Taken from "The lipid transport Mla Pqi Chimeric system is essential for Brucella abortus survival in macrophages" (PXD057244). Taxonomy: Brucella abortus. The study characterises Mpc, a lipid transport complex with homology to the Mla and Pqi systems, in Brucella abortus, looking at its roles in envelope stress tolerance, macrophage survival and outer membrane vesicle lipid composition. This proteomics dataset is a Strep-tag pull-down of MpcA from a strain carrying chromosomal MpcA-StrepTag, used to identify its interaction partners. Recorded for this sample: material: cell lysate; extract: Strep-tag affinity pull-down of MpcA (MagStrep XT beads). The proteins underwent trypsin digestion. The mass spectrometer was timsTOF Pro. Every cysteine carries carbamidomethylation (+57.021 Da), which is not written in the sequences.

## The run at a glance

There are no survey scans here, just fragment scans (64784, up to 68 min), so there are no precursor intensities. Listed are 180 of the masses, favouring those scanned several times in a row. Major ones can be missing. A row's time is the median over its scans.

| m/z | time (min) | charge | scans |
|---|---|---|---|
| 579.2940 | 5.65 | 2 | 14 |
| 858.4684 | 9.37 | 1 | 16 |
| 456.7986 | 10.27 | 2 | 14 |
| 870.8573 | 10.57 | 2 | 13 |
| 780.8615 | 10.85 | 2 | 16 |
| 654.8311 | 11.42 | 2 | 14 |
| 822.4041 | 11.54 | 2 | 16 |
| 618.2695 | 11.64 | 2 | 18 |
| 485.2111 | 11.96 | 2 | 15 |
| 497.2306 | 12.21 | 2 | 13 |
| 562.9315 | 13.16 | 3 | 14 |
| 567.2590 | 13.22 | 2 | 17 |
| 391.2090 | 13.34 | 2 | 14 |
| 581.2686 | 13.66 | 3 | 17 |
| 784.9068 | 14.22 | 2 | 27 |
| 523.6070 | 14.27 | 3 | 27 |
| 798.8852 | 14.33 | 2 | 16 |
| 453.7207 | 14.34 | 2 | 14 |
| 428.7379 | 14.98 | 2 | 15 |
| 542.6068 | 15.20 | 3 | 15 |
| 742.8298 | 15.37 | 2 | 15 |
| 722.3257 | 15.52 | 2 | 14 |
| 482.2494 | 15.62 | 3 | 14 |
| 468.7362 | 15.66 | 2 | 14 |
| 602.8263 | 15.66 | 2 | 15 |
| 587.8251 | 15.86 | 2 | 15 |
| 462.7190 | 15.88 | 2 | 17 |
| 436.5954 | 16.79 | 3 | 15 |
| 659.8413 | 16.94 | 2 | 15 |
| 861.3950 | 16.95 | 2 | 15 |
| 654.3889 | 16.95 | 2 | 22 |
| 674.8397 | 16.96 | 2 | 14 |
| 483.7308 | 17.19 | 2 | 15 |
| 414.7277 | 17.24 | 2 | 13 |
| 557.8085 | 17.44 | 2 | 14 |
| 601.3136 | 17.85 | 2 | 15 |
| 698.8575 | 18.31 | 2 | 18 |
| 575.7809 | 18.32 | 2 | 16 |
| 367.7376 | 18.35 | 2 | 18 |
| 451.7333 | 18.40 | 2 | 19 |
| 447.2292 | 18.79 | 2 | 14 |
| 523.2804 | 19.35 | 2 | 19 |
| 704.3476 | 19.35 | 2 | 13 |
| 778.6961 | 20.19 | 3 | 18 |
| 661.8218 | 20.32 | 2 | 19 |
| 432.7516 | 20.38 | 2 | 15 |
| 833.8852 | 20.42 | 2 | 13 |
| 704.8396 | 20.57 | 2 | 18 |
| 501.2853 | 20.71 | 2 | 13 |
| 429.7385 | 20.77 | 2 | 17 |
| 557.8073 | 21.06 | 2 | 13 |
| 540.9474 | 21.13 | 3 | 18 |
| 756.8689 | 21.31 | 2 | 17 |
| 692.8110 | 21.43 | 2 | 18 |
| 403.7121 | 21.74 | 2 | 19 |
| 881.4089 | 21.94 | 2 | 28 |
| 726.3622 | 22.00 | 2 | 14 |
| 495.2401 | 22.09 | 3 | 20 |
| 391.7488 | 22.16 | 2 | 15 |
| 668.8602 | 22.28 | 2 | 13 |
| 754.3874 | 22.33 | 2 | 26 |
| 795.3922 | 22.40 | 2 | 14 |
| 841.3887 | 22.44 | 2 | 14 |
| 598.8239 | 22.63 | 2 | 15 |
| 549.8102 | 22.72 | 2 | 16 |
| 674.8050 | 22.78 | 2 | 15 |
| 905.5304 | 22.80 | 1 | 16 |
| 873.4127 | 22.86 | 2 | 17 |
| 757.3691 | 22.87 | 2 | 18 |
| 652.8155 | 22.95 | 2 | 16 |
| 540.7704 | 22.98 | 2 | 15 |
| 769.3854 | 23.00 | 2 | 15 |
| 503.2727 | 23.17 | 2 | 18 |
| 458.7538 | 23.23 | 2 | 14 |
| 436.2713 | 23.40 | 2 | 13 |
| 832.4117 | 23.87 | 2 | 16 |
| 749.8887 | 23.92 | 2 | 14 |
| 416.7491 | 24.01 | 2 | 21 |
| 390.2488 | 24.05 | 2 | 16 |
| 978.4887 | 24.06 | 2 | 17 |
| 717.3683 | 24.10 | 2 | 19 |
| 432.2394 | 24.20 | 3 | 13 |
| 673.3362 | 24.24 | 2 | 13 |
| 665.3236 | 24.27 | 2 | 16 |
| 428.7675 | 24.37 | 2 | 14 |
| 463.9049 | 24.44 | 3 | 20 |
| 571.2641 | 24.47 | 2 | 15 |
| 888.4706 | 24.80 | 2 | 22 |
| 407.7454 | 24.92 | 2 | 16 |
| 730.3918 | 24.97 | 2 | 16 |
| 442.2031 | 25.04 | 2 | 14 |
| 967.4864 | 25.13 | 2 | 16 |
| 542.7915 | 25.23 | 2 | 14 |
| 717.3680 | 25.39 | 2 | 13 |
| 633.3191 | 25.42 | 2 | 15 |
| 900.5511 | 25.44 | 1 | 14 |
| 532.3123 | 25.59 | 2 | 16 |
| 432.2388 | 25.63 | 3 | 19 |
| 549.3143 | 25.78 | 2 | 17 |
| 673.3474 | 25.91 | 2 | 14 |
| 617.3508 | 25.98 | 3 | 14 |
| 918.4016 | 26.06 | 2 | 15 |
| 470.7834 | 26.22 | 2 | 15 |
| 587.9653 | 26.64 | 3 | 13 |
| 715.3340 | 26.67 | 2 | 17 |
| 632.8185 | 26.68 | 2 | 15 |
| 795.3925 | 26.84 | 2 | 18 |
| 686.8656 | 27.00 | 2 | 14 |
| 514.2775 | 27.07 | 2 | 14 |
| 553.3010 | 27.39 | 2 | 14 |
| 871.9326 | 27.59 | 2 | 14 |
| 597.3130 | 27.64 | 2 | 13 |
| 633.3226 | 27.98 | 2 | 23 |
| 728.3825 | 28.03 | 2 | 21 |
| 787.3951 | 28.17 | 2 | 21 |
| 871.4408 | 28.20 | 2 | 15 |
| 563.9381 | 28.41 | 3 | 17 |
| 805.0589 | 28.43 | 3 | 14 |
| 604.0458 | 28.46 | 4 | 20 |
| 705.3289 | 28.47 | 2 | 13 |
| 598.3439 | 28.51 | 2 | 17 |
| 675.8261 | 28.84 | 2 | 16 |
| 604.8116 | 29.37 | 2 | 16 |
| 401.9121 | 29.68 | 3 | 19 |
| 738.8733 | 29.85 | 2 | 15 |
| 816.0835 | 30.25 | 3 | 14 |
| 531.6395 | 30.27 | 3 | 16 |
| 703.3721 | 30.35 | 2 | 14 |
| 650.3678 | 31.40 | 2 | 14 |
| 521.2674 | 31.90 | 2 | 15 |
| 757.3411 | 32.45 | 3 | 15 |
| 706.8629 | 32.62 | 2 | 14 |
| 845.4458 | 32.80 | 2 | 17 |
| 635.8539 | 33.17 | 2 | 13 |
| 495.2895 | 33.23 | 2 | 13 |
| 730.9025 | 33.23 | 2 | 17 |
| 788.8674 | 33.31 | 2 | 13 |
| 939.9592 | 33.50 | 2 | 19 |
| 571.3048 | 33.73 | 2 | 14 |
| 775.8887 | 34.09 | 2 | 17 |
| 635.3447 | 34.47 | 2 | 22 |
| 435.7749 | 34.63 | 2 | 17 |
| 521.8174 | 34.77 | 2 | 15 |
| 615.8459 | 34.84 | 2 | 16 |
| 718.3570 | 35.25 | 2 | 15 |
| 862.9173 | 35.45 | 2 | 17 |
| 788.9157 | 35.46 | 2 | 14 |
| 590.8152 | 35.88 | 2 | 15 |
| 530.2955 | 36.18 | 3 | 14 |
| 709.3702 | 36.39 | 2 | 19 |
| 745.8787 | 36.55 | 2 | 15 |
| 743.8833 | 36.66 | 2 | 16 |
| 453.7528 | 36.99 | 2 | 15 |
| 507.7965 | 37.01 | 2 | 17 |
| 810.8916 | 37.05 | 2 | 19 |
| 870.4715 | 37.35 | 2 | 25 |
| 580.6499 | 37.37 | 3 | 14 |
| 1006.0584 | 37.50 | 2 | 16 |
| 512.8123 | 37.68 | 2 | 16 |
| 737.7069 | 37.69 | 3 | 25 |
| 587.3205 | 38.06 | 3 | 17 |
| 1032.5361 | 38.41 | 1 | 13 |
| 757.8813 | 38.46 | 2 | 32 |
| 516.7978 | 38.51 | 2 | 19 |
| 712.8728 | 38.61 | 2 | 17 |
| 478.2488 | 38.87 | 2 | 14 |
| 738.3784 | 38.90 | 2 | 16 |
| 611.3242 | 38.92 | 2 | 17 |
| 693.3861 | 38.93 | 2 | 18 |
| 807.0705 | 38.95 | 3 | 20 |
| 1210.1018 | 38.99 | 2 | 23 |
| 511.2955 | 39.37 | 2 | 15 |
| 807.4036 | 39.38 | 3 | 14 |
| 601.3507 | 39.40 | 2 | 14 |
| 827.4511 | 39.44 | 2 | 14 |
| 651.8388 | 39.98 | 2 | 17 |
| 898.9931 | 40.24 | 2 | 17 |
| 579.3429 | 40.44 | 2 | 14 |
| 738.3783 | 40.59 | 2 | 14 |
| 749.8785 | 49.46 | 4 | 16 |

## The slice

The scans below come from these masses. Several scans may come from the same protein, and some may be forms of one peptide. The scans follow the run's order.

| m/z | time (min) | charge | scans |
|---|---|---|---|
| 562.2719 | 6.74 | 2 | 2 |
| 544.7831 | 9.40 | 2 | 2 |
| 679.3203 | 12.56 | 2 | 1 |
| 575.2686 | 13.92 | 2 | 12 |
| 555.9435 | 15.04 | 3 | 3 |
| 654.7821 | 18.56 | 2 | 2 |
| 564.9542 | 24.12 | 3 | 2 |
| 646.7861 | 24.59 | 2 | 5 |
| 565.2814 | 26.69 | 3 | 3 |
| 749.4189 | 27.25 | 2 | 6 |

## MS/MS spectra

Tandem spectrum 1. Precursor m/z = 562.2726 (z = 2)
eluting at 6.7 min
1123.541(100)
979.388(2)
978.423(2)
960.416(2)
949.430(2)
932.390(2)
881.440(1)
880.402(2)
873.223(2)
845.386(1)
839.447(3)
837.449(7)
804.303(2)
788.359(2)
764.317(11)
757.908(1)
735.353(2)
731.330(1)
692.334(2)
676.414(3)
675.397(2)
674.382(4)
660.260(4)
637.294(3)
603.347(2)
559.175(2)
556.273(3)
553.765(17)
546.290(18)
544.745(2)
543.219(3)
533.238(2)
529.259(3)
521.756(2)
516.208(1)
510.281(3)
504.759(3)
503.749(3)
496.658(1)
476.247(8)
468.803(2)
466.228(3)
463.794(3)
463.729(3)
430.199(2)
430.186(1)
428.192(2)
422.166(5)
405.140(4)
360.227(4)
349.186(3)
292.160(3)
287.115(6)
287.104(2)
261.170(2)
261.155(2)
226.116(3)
Marked peaks: 261.155 (y2) | 287.104 (b3) | 349.186 (int YKG) | 360.227 (y3) | 476.247 (y8²⁺) | 504.759 (y9²⁺) | 529.259 (y5-NH3) | 546.290 (y5) | 553.765 (parent-NH3²⁺) | 674.382 (y6) | 764.317 (b7) | 837.449 (y7) | 845.386 (b8-H2O) | 960.416 (b9-NH3) | 1123.541 (parent)
Rank 1: DGNYKGEVNK
ID confidence: 0.99
From: DUF2147 domain-containing protein (BruAb1_0646, Q57EB3)

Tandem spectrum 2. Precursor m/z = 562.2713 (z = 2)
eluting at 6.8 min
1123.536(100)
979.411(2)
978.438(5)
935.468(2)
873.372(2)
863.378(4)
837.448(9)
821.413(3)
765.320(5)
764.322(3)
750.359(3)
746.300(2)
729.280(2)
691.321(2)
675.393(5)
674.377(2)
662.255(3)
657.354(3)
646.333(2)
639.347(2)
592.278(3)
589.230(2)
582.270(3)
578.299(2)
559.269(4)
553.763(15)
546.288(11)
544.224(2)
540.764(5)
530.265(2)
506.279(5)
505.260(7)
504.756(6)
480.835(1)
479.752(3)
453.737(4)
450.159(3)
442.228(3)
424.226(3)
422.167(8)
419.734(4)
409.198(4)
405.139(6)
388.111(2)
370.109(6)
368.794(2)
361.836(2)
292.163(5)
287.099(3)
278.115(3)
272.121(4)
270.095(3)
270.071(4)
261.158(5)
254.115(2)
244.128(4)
Same precursor as scan 1 and at about the same time. Recurring here: scan 1's b3, b7, y2, y5, y6, y7 and y9²⁺.
Marked peaks: 244.128 (y2-NH3) | 261.158 (y2) | 270.071 (b3-NH3) | 287.099 (b3) | 422.167 (a4) | 450.159 (b4) | 504.756 (y9²⁺) | 505.260 (y9²⁺ iso1) | 546.288 (y5) | 553.763 (parent-NH3²⁺) | 657.354 (y6-NH3) | 674.377 (y6) | 746.300 (b7-H2O) | 764.322 (b7) | 837.448 (y7) | 863.378 (b8) | 1123.536 (parent)
Rank 1: DGNYKGEVNK
ID confidence: 0.99
From: DUF2147 domain-containing protein (BruAb1_0646, Q57EB3)

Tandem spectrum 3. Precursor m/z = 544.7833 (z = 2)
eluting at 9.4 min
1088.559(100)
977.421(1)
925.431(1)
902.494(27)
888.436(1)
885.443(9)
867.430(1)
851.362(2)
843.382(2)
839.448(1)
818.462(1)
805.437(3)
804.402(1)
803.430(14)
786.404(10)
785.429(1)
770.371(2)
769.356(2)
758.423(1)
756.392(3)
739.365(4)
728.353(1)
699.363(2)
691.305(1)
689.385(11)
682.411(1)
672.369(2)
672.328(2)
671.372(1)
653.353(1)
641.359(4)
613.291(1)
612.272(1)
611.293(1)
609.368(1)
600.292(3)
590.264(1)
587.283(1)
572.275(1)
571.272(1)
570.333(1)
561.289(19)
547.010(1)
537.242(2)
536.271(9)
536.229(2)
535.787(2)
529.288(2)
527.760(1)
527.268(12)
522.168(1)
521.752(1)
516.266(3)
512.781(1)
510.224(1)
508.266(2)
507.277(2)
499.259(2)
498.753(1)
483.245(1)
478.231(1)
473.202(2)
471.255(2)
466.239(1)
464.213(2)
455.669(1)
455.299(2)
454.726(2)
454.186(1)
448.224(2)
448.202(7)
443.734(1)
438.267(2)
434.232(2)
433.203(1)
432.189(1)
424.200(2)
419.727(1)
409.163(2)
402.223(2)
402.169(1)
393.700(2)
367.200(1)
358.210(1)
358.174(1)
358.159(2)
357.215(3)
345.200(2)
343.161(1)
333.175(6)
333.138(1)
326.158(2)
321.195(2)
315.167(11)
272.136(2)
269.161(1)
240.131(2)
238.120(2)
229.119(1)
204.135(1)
Marked peaks: 204.135 (y2) | 229.119 (int EV) | 315.167 (y3-H2O) | 333.175 (y3) | 343.161 (int EVN) | 345.200 (y6²⁺) | 357.215 (int KLD) | 358.159 (int LDE) | 393.700 (y7-NH3²⁺) | 402.223 (y7²⁺) | 448.202 (y4) | 455.299 (int VNKL) | 471.255 (int EVNK) | 516.266 (y9²⁺) | 535.787 (parent-H2O²⁺) | 536.271 (parent-NH3²⁺) | 561.289 (y5) | 641.359 (b6) | 671.372 (y6-H2O) | 672.369 (y6-NH3) | 689.385 (y6) | 739.365 (b7-NH3) | 756.392 (b7) | 785.429 (y7-H2O) | 786.404 (y7-NH3) | 803.430 (y7) | 867.430 (b8-H2O) | 885.443 (b8) | 902.494 (y8) | 925.431 (b9-NH3) | 1088.559 (parent)
Rank 1: GEVNKLDEGK
ID confidence: 0.99
From: DUF2147 domain-containing protein (BruAb1_0646, Q57EB3)

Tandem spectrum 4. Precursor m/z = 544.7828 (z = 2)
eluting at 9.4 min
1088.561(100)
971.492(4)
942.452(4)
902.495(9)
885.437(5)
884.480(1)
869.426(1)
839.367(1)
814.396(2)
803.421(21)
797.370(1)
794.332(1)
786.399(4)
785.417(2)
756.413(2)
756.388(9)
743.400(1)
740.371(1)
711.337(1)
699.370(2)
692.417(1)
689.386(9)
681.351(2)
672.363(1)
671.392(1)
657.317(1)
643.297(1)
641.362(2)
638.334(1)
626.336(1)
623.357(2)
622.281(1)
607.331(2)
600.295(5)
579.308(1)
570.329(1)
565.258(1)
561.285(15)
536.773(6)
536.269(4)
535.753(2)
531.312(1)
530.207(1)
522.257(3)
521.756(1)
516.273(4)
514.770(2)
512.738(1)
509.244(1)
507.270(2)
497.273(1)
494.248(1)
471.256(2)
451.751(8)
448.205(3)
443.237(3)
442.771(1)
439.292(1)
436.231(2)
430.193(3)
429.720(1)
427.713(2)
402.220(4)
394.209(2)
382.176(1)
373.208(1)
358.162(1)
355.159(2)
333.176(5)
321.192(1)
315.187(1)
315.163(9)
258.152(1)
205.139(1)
The same precursor as scan 3 and at about the same time. Recurring here: scan 3's y3, y4, y5, y6, y7, y7²⁺, y8 and y9²⁺.
Marked peaks: 315.163 (y3-H2O) | 333.176 (y3) | 358.162 (int LDE) | 382.176 (b4-H2O) | 402.220 (y7²⁺) | 430.193 (y4-H2O) | 443.237 (y8-NH3²⁺) | 448.205 (y4) | 451.751 (y8²⁺) | 471.256 (int EVNK) | 507.270 (y9-H2O²⁺) | 516.273 (y9²⁺) | 536.269 (parent-NH3²⁺) | 561.285 (y5) | 623.357 (b6-H2O) | 641.362 (b6) | 672.363 (y6-NH3) | 689.386 (y6) | 756.388 (b7) | 785.417 (y7-H2O) | 786.399 (y7-NH3) | 803.421 (y7) | 884.480 (y8-H2O) | 885.437 (b8) | 902.495 (y8) | 942.452 (b9) | 1088.561 (parent)
Rank 1: GEVNKLDEGK
ID confidence: 0.99
From: DUF2147 domain-containing protein (BruAb1_0646, Q57EB3)

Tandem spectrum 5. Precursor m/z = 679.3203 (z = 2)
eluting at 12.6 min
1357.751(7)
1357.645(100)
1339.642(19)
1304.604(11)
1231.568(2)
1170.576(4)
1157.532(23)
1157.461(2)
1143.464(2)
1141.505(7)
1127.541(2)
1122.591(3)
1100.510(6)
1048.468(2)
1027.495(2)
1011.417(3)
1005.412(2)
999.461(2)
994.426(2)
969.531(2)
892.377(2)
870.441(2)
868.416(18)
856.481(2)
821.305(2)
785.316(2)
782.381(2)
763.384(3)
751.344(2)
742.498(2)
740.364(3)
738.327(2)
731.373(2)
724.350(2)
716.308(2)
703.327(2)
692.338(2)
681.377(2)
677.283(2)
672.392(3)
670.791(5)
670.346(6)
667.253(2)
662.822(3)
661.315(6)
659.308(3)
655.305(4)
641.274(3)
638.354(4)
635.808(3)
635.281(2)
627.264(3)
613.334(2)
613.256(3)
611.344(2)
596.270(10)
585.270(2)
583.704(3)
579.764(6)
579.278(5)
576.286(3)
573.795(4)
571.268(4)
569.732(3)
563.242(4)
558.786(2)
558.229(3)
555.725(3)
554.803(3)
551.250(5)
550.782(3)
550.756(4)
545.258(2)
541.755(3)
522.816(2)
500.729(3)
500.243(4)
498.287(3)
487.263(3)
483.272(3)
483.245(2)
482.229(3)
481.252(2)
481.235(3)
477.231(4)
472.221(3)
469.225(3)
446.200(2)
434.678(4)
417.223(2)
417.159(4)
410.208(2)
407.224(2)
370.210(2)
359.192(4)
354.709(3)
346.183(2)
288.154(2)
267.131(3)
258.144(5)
Marked peaks: 258.144 (b3) | 359.192 (b4) | 472.221 (b5-H2O) | 481.235 (y4) | 541.755 (y10-H2O²⁺) | 550.756 (y10²⁺) | 596.270 (y5) | 635.808 (y12²⁺) | 724.350 (y6) | 763.384 (y7-H2O) | 868.416 (y8) | 999.461 (y9) | 1048.468 (b11) | 1100.510 (y10) | 1157.532 (y11) | 1357.645 (parent)
Rank 1: SIGTMSGKDGNYK
ID confidence: 0.90
From: DUF2147 domain-containing protein (BruAb1_0646, Q57EB3)

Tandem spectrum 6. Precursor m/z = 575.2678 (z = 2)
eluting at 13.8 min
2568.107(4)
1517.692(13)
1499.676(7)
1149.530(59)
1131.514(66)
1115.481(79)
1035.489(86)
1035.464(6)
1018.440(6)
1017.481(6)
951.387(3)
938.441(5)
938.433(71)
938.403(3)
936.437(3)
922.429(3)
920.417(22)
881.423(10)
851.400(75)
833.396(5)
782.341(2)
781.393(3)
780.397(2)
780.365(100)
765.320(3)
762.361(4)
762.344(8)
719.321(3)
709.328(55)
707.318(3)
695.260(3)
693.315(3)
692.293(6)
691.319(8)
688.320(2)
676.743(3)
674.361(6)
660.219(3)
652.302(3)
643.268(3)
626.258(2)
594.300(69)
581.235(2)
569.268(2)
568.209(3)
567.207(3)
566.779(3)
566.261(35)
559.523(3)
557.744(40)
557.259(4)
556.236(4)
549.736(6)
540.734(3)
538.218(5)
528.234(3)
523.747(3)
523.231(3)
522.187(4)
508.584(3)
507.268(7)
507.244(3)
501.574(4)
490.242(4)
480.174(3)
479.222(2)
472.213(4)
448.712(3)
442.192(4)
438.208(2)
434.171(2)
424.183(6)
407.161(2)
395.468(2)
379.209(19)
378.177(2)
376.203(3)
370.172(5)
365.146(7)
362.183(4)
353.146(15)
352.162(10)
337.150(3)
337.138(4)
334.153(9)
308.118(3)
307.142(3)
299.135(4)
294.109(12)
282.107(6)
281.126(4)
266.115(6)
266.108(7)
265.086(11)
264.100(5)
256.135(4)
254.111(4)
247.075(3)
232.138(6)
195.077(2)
Marked peaks: 195.077 (b2-NH3) | 232.138 (y2) | 281.126 (b3-H2O) | 282.107 (b3-NH3) | 299.135 (b3) | 352.162 (b4-H2O) | 353.146 (b4-NH3) | 362.183 (y3-NH3) | 370.172 (b4) | 379.209 (y3) | 424.183 (b5-NH3) | 442.192 (int PSAAD) | 490.242 (y4-NH3) | 507.268 (y4) | 556.236 (b6) | 566.261 (parent-H2O²⁺) | 594.300 (y5) | 643.268 (b7) | 691.319 (y6-H2O) | 709.328 (y6) | 780.365 (y7) | 833.396 (y8-H2O) | 851.400 (y8) | 920.417 (y9-H2O) | 938.433 (y9) | 1017.481 (y10-H2O) | 1035.489 (y10) | 1149.530 (parent)
Rank 1: NPSAADSQFGR
ID confidence: 0.99
From: ATP synthase subunit c (atpE, Q57EX9)

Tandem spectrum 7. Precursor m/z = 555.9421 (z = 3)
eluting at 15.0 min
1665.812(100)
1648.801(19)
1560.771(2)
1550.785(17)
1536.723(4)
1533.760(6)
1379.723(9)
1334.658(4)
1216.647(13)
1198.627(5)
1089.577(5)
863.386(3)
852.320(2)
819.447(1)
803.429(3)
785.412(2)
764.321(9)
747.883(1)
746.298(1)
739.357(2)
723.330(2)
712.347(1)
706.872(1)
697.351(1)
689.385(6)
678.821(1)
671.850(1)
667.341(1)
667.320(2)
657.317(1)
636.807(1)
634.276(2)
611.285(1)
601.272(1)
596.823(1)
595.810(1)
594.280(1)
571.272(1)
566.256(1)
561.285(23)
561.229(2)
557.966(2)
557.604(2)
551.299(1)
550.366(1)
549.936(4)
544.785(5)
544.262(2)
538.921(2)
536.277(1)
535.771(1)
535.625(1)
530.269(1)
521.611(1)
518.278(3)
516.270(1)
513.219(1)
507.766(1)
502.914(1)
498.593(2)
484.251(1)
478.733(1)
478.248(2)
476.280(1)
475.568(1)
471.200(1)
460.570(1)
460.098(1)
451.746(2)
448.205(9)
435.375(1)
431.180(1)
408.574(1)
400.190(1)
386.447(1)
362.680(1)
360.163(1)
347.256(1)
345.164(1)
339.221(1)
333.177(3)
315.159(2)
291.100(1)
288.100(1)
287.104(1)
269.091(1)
Against scan 1, the neutral mass is about 542.27 Da heavier. The peaks in common include that scan's b3 and b7. Shifted by that mass: scan 1's y2 to 803.429 (y7 here), y6 to 1216.647 (y11 here), y7 to 1379.723 (y12 here).
Marked peaks: 269.091 (b3-H2O) | 287.104 (b3) | 333.177 (y3) | 431.180 (y4-NH3) | 448.205 (y4) | 451.746 (y8²⁺) | 498.593 (y13³⁺) | 507.766 (y9-NH3²⁺) | 516.270 (y9²⁺) | 535.771 (y10-H2O²⁺) | 536.277 (y10-NH3²⁺) | 544.262 (y5-NH3) | 544.785 (y10²⁺) | 549.936 (parent-H2O³⁺) | 561.229 (b5-NH3) | 561.285 (y5) | 667.320 (b12²⁺) | 689.385 (y6) | 723.330 (b13-NH3²⁺) | 746.298 (b7-H2O) | 764.321 (b7) | 785.412 (y7-H2O) | 803.429 (y7) | 863.386 (b8) | 1198.627 (y11-H2O) | 1216.647 (y11) | 1379.723 (y12) | 1533.760 (y14-NH3) | 1550.785 (y14) | 1665.812 (parent)
Rank 1: DGNYKGEVNKLDEGK
ID confidence: 0.99
From: DUF2147 domain-containing protein (BruAb1_0646, Q57EB3)

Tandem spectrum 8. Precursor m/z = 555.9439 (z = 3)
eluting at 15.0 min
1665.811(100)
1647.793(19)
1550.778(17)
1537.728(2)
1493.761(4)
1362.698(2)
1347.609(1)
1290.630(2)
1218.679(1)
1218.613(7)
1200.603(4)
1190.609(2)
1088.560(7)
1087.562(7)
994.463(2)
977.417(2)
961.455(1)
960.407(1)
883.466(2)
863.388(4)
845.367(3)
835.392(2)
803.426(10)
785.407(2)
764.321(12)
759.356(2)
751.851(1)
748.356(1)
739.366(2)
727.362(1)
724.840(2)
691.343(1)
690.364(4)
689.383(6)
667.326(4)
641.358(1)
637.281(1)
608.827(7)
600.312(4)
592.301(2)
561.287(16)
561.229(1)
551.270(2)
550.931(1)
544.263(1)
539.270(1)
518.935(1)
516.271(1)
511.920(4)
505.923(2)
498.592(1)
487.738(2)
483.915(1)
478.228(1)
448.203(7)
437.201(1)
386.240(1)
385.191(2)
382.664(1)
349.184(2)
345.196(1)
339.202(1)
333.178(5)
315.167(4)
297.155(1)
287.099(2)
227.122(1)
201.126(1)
Same precursor as scan 7 and at about the same time. Shared peaks include scan 7's y3, y4, y5, y6, y7, y9²⁺, y13³⁺ and y14.
Marked peaks: 287.099 (b3) | 315.167 (y3-H2O) | 333.178 (y3) | 345.196 (y6²⁺) | 349.184 (int YKG) | 382.664 (b7²⁺) | 448.203 (y4) | 478.228 (int YKGE) | 498.592 (y13³⁺) | 516.271 (y9²⁺) | 544.263 (y5-NH3) | 561.229 (b5-NH3) | 561.287 (y5) | 600.312 (y11-NH3²⁺) | 608.827 (y11²⁺) | 667.326 (b12²⁺) | 689.383 (y6) | 690.364 (y12²⁺) | 751.851 (b14-NH3²⁺) | 764.321 (b7) | 785.407 (y7-H2O) | 803.426 (y7) | 835.392 (a8) | 863.388 (b8) | 960.407 (b9-NH3) | 1088.560 (y10) | 1190.609 (a11) | 1200.603 (b11-H2O) | 1218.613 (b11) | 1362.698 (y12-NH3) | 1493.761 (y13) | 1550.778 (y14) | 1665.811 (parent)
Rank 1: DGNYKGEVNKLDEGK
ID confidence: 0.99
From: DUF2147 domain-containing protein (BruAb1_0646, Q57EB3)

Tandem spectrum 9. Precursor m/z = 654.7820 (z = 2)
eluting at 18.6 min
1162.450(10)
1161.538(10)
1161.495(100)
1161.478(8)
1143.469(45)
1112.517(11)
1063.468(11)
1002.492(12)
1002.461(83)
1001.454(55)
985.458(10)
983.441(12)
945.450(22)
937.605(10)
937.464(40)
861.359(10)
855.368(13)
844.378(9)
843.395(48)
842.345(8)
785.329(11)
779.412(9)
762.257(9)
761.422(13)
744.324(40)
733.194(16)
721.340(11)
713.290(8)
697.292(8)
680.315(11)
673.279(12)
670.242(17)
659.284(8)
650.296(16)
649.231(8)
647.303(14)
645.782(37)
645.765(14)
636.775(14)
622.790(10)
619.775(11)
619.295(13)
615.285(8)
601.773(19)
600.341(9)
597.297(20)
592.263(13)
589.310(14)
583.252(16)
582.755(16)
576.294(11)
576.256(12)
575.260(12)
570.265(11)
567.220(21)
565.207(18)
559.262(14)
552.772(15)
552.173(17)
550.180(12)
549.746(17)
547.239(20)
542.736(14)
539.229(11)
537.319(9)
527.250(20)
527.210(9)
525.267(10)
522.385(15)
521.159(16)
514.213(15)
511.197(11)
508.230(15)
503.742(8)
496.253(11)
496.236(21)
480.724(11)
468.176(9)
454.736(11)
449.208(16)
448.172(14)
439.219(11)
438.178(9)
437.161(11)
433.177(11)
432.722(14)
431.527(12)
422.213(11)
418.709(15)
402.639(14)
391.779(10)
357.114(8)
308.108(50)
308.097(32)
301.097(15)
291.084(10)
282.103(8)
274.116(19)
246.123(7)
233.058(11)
Marked peaks: 308.108 (b2) | 439.219 (y3) | 448.172 (b4-H2O) | 449.208 (int TVM[+15.9949]T) | 496.236 (y4) | 547.239 (b5-H2O) | 597.297 (y5) | 645.782 (parent-H2O²⁺) | 744.324 (y6) | 843.395 (y7) | 937.464 (y9-CH4SO) | 983.441 (y9-H2O) | 1001.454 (y9) | 1143.469 (y10-H2O) | 1161.495 (y10) | 1162.450 (b10)
Rank 1: FCGTVM[+15.9949]TGEYK
ID confidence: 0.99
From: DUF2147 domain-containing protein (BruAb1_0646, Q57EB3)

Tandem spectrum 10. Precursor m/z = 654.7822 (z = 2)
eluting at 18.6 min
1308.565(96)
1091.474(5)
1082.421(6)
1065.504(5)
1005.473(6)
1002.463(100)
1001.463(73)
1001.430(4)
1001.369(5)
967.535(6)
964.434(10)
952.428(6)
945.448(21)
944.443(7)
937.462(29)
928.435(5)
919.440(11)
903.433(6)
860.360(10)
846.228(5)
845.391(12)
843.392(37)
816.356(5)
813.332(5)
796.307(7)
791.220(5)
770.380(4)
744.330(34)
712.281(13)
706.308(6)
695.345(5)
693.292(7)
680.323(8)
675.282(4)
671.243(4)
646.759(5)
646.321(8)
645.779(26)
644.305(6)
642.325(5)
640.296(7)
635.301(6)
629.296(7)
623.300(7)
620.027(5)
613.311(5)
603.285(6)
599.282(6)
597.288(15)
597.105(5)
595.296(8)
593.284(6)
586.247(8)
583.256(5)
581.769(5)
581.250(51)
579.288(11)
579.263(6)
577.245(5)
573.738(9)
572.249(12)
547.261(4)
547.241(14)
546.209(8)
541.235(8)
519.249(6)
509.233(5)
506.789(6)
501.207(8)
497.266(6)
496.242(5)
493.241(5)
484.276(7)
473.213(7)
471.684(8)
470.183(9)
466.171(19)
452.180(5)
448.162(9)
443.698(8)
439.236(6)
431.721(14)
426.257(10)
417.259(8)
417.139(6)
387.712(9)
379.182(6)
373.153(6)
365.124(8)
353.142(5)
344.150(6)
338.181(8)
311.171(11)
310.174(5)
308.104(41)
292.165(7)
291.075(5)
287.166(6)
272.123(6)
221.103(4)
Same precursor as scan 9 and at about the same time. Shared peaks include that scan's b2, y4, y5, y6, y7 and y9.
Marked peaks: 292.165 (y2-H2O) | 308.104 (b2) | 310.174 (y2) | 365.124 (b3) | 448.162 (b4-H2O) | 466.171 (b4) | 496.242 (y4) | 547.241 (b5-H2O) | 572.249 (y10-H2O²⁺) | 579.288 (y5-H2O) | 581.250 (y10²⁺) | 597.288 (y5) | 645.779 (parent-H2O²⁺) | 680.323 (y6-CH4SO) | 712.281 (b6) | 744.330 (y6) | 813.332 (b7) | 843.392 (y7) | 937.462 (y9-CH4SO) | 944.443 (y8) | 1001.463 (y9) | 1308.565 (parent)
Rank 1: FCGTVM[+15.9949]TGEYK
ID confidence: 0.99
From: DUF2147 domain-containing protein (BruAb1_0646, Q57EB3)

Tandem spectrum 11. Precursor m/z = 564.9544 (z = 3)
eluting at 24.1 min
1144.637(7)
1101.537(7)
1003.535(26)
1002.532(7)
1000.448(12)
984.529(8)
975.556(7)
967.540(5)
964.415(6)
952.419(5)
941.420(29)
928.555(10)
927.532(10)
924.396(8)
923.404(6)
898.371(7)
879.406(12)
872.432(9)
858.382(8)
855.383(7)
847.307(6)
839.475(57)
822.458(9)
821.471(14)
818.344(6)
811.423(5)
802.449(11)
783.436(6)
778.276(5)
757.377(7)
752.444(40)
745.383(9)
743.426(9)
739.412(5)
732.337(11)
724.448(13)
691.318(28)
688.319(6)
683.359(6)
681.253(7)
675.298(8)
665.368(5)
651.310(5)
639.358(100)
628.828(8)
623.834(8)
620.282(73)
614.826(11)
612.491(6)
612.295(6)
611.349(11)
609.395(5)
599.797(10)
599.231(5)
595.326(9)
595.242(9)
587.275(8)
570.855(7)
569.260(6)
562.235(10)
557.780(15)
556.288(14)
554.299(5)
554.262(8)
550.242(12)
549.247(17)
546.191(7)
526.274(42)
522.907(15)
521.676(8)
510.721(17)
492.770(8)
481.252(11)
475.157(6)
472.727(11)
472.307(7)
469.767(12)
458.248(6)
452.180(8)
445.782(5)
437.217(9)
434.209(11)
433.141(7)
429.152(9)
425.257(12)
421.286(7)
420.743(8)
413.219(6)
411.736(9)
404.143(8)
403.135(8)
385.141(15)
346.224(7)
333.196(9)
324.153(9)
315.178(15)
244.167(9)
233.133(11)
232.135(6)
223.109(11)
Marked peaks: 492.770 (b9-H2O²⁺) | 526.274 (b5) | 549.247 (y5) | 620.282 (y6) | 639.358 (b6) | 691.318 (y7) | 724.448 (a7) | 752.444 (b7) | 821.471 (b8-H2O) | 839.475 (b8) | 923.404 (y9-H2O) | 924.396 (y9-NH3) | 941.420 (y9) | 984.529 (b9-H2O) | 1002.532 (b9)
Rank 1: RPNGTLISYAACGANK
ID confidence: 0.90
From: DUF2147 domain-containing protein (BruAb1_0646, Q57EB3)

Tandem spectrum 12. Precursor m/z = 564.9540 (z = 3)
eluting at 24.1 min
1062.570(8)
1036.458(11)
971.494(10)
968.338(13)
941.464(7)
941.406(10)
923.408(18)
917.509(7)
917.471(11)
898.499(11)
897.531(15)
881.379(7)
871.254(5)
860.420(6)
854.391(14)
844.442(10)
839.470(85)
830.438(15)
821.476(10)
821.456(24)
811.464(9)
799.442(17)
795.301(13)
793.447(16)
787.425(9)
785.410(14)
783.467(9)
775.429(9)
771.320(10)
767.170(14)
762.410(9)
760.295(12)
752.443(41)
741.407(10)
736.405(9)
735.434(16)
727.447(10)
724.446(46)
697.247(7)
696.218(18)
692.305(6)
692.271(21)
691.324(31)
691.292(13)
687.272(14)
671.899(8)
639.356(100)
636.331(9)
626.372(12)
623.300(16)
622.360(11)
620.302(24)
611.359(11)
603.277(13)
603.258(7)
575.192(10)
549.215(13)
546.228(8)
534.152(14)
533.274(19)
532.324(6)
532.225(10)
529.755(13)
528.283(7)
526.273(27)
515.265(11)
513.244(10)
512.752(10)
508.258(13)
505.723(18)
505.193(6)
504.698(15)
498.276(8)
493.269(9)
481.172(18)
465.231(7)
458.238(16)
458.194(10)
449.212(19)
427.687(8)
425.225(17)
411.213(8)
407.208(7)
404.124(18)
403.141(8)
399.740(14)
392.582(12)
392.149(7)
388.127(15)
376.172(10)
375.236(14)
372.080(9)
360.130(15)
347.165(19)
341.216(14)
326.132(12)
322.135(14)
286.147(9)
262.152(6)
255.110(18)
The same precursor as scan 11 and at about the same time. Recurring here: that scan's b5, b6, b7, b8, y7 and y9.
Marked peaks: 360.130 (int AACG) | 403.141 (int CGAN) | 407.208 (b4-H2O) | 425.225 (b4) | 427.687 (y8²⁺) | 498.276 (a5) | 508.258 (b5-H2O) | 526.273 (b5) | 528.283 (b10-H2O²⁺) | 532.225 (y5-NH3) | 603.258 (y6-NH3) | 611.359 (a6) | 639.356 (b6) | 691.324 (y7) | 724.446 (a7) | 752.443 (b7) | 821.456 (b8-H2O) | 839.470 (b8) | 854.391 (y8) | 923.408 (y9-H2O) | 941.406 (y9)
Rank 1: RPNGTLISYAACGANK
ID confidence: 0.90
From: DUF2147 domain-containing protein (BruAb1_0646, Q57EB3)

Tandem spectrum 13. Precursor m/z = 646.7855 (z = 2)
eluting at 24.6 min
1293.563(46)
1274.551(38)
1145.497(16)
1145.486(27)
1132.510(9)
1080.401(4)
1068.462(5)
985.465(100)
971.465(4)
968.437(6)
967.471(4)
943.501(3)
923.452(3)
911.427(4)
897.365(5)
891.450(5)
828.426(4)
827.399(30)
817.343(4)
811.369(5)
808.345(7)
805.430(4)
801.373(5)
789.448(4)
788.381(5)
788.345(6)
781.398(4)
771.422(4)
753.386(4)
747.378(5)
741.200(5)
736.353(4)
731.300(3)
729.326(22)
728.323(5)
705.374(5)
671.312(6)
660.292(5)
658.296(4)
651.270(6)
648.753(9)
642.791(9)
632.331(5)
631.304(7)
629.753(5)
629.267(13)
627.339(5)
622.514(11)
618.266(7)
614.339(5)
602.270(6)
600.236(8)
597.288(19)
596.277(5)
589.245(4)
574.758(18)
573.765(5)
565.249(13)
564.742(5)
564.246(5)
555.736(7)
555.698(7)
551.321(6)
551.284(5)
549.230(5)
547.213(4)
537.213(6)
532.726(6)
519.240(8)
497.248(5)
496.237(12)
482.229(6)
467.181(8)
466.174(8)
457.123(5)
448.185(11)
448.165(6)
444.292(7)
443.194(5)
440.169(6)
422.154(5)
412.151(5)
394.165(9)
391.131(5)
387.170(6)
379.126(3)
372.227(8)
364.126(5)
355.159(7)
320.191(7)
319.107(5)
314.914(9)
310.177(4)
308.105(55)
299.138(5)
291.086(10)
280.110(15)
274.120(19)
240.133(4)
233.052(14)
Compared with scan 9, this peptide measures about 15.99 Da lighter. Shared peaks include that scan's b2, y4 and y5. Moved by the same mass: that scan's y6 to 728.323, y7 to 827.399, y9 to 985.465, y10 to 1145.497.
Marked peaks: 280.110 (a2) | 308.105 (b2) | 310.177 (y2) | 319.107 (int CGT) | 448.165 (b4-H2O) | 466.174 (b4) | 496.237 (y4) | 564.246 (y10-H2O²⁺) | 564.742 (y10-NH3²⁺) | 565.249 (b5) | 597.288 (y5) | 728.323 (y6) | 827.399 (y7) | 911.427 (y8-NH3) | 967.471 (y9-H2O) | 968.437 (y9-NH3) | 985.465 (y9) | 1145.497 (y10)
Rank 1: FCGTVMTGEYK
ID confidence: 0.99
From: DUF2147 domain-containing protein (BruAb1_0646, Q57EB3)

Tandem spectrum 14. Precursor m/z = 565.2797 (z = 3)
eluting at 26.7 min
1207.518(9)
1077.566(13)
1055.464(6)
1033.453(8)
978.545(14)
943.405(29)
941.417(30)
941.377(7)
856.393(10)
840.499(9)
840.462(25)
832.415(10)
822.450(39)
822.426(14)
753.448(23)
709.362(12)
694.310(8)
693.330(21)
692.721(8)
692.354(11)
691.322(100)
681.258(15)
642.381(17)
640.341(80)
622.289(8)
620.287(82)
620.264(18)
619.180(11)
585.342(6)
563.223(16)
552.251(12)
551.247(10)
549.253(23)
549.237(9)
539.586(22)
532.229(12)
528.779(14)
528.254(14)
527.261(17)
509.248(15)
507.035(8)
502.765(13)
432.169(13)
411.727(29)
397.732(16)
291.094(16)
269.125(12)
Relative to scan 11, this peptide measures about 0.98 Da heavier. The peaks in common include that scan's y5, y6, y7 and y9. Moved by the same mass: that scan's b5 to 527.261, b6 to 640.341, b8 to 840.462.
Marked peaks: 411.727 (b8-H2O²⁺) | 509.248 (b5-H2O) | 527.261 (b5) | 528.779 (b10-H2O²⁺) | 532.229 (y5-NH3) | 549.237 (y5) | 620.287 (y6) | 640.341 (b6) | 691.322 (y7) | 822.450 (b8-H2O) | 840.462 (b8) | 941.417 (y9)
Rank 1: RPN[+0.9840]GTLISYAACGANK
ID confidence: 0.85
Alternatives: another sequence or form, 0.15
From: DUF2147 domain-containing protein (BruAb1_0646, Q57EB3)

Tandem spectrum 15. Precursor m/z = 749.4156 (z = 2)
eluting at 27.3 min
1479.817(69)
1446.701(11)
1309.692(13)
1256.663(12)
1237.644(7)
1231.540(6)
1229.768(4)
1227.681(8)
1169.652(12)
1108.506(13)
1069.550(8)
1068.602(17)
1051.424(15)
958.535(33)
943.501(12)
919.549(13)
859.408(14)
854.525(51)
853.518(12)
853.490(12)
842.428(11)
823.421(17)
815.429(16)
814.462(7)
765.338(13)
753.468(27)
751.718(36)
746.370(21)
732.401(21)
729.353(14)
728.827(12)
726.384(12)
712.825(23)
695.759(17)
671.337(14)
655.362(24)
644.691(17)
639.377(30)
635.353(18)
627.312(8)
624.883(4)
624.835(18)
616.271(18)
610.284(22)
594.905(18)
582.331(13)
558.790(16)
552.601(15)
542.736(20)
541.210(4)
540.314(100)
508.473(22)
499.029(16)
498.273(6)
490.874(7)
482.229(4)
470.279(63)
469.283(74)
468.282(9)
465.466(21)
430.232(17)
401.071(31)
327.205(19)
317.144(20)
Marked peaks: 317.144 (int TNT) | 430.232 (b5) | 469.283 (y4) | 540.314 (y5) | 627.312 (b7-H2O) | 639.377 (y6) | 655.362 (y13-H2O²⁺) | 729.353 (b8-NH3) | 746.370 (b8) | 842.428 (b9-NH3) | 853.518 (y8) | 958.535 (b10) | 1068.602 (y10) | 1169.652 (y11) | 1237.644 (b13-NH3) | 1309.692 (y13-H2O)
Rank 1: GLTGTNTTLVAPQPK
ID confidence: 0.99
From: NADH-quinone oxidoreductase subunit B (nuoB, Q57DV0)

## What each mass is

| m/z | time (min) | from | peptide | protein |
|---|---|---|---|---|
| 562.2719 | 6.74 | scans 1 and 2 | DGNYKGEVNK | DUF2147 domain-containing protein (Q57EB3) |
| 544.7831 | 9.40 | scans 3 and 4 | GEVNKLDEGK | DUF2147 domain-containing protein (Q57EB3) |
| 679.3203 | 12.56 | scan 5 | SIGTMSGKDGNYK | DUF2147 domain-containing protein (Q57EB3) |
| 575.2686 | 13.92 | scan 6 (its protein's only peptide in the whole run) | NPSAADSQFGR | atpE (rests on one peptide) |
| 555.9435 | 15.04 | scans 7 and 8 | DGNYKGEVNKLDEGK | DUF2147 domain-containing protein (Q57EB3) |
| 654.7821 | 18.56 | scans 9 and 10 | FCGTVM[+15.9949]TGEYK | DUF2147 domain-containing protein (Q57EB3) |
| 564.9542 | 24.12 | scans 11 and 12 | RPNGTLISYAACGANK | DUF2147 domain-containing protein (Q57EB3) |
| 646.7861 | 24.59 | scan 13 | FCGTVMTGEYK | DUF2147 domain-containing protein (Q57EB3) |
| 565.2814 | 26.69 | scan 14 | RPN[+0.9840]GTLISYAACGANK | DUF2147 domain-containing protein (Q57EB3) |
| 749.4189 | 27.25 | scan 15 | GLTGTNTTLVAPQPK | nuoB |

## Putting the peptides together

- Scans 1, 2, 3, 4, 5, 7, 8, 9, 10, 11, 12, 13 and 14: 6 peptides of DUF2147 domain-containing protein (BruAb1_0646, Q57EB3). These scans cover residues 31-57 and 60-82 of its 115 residues.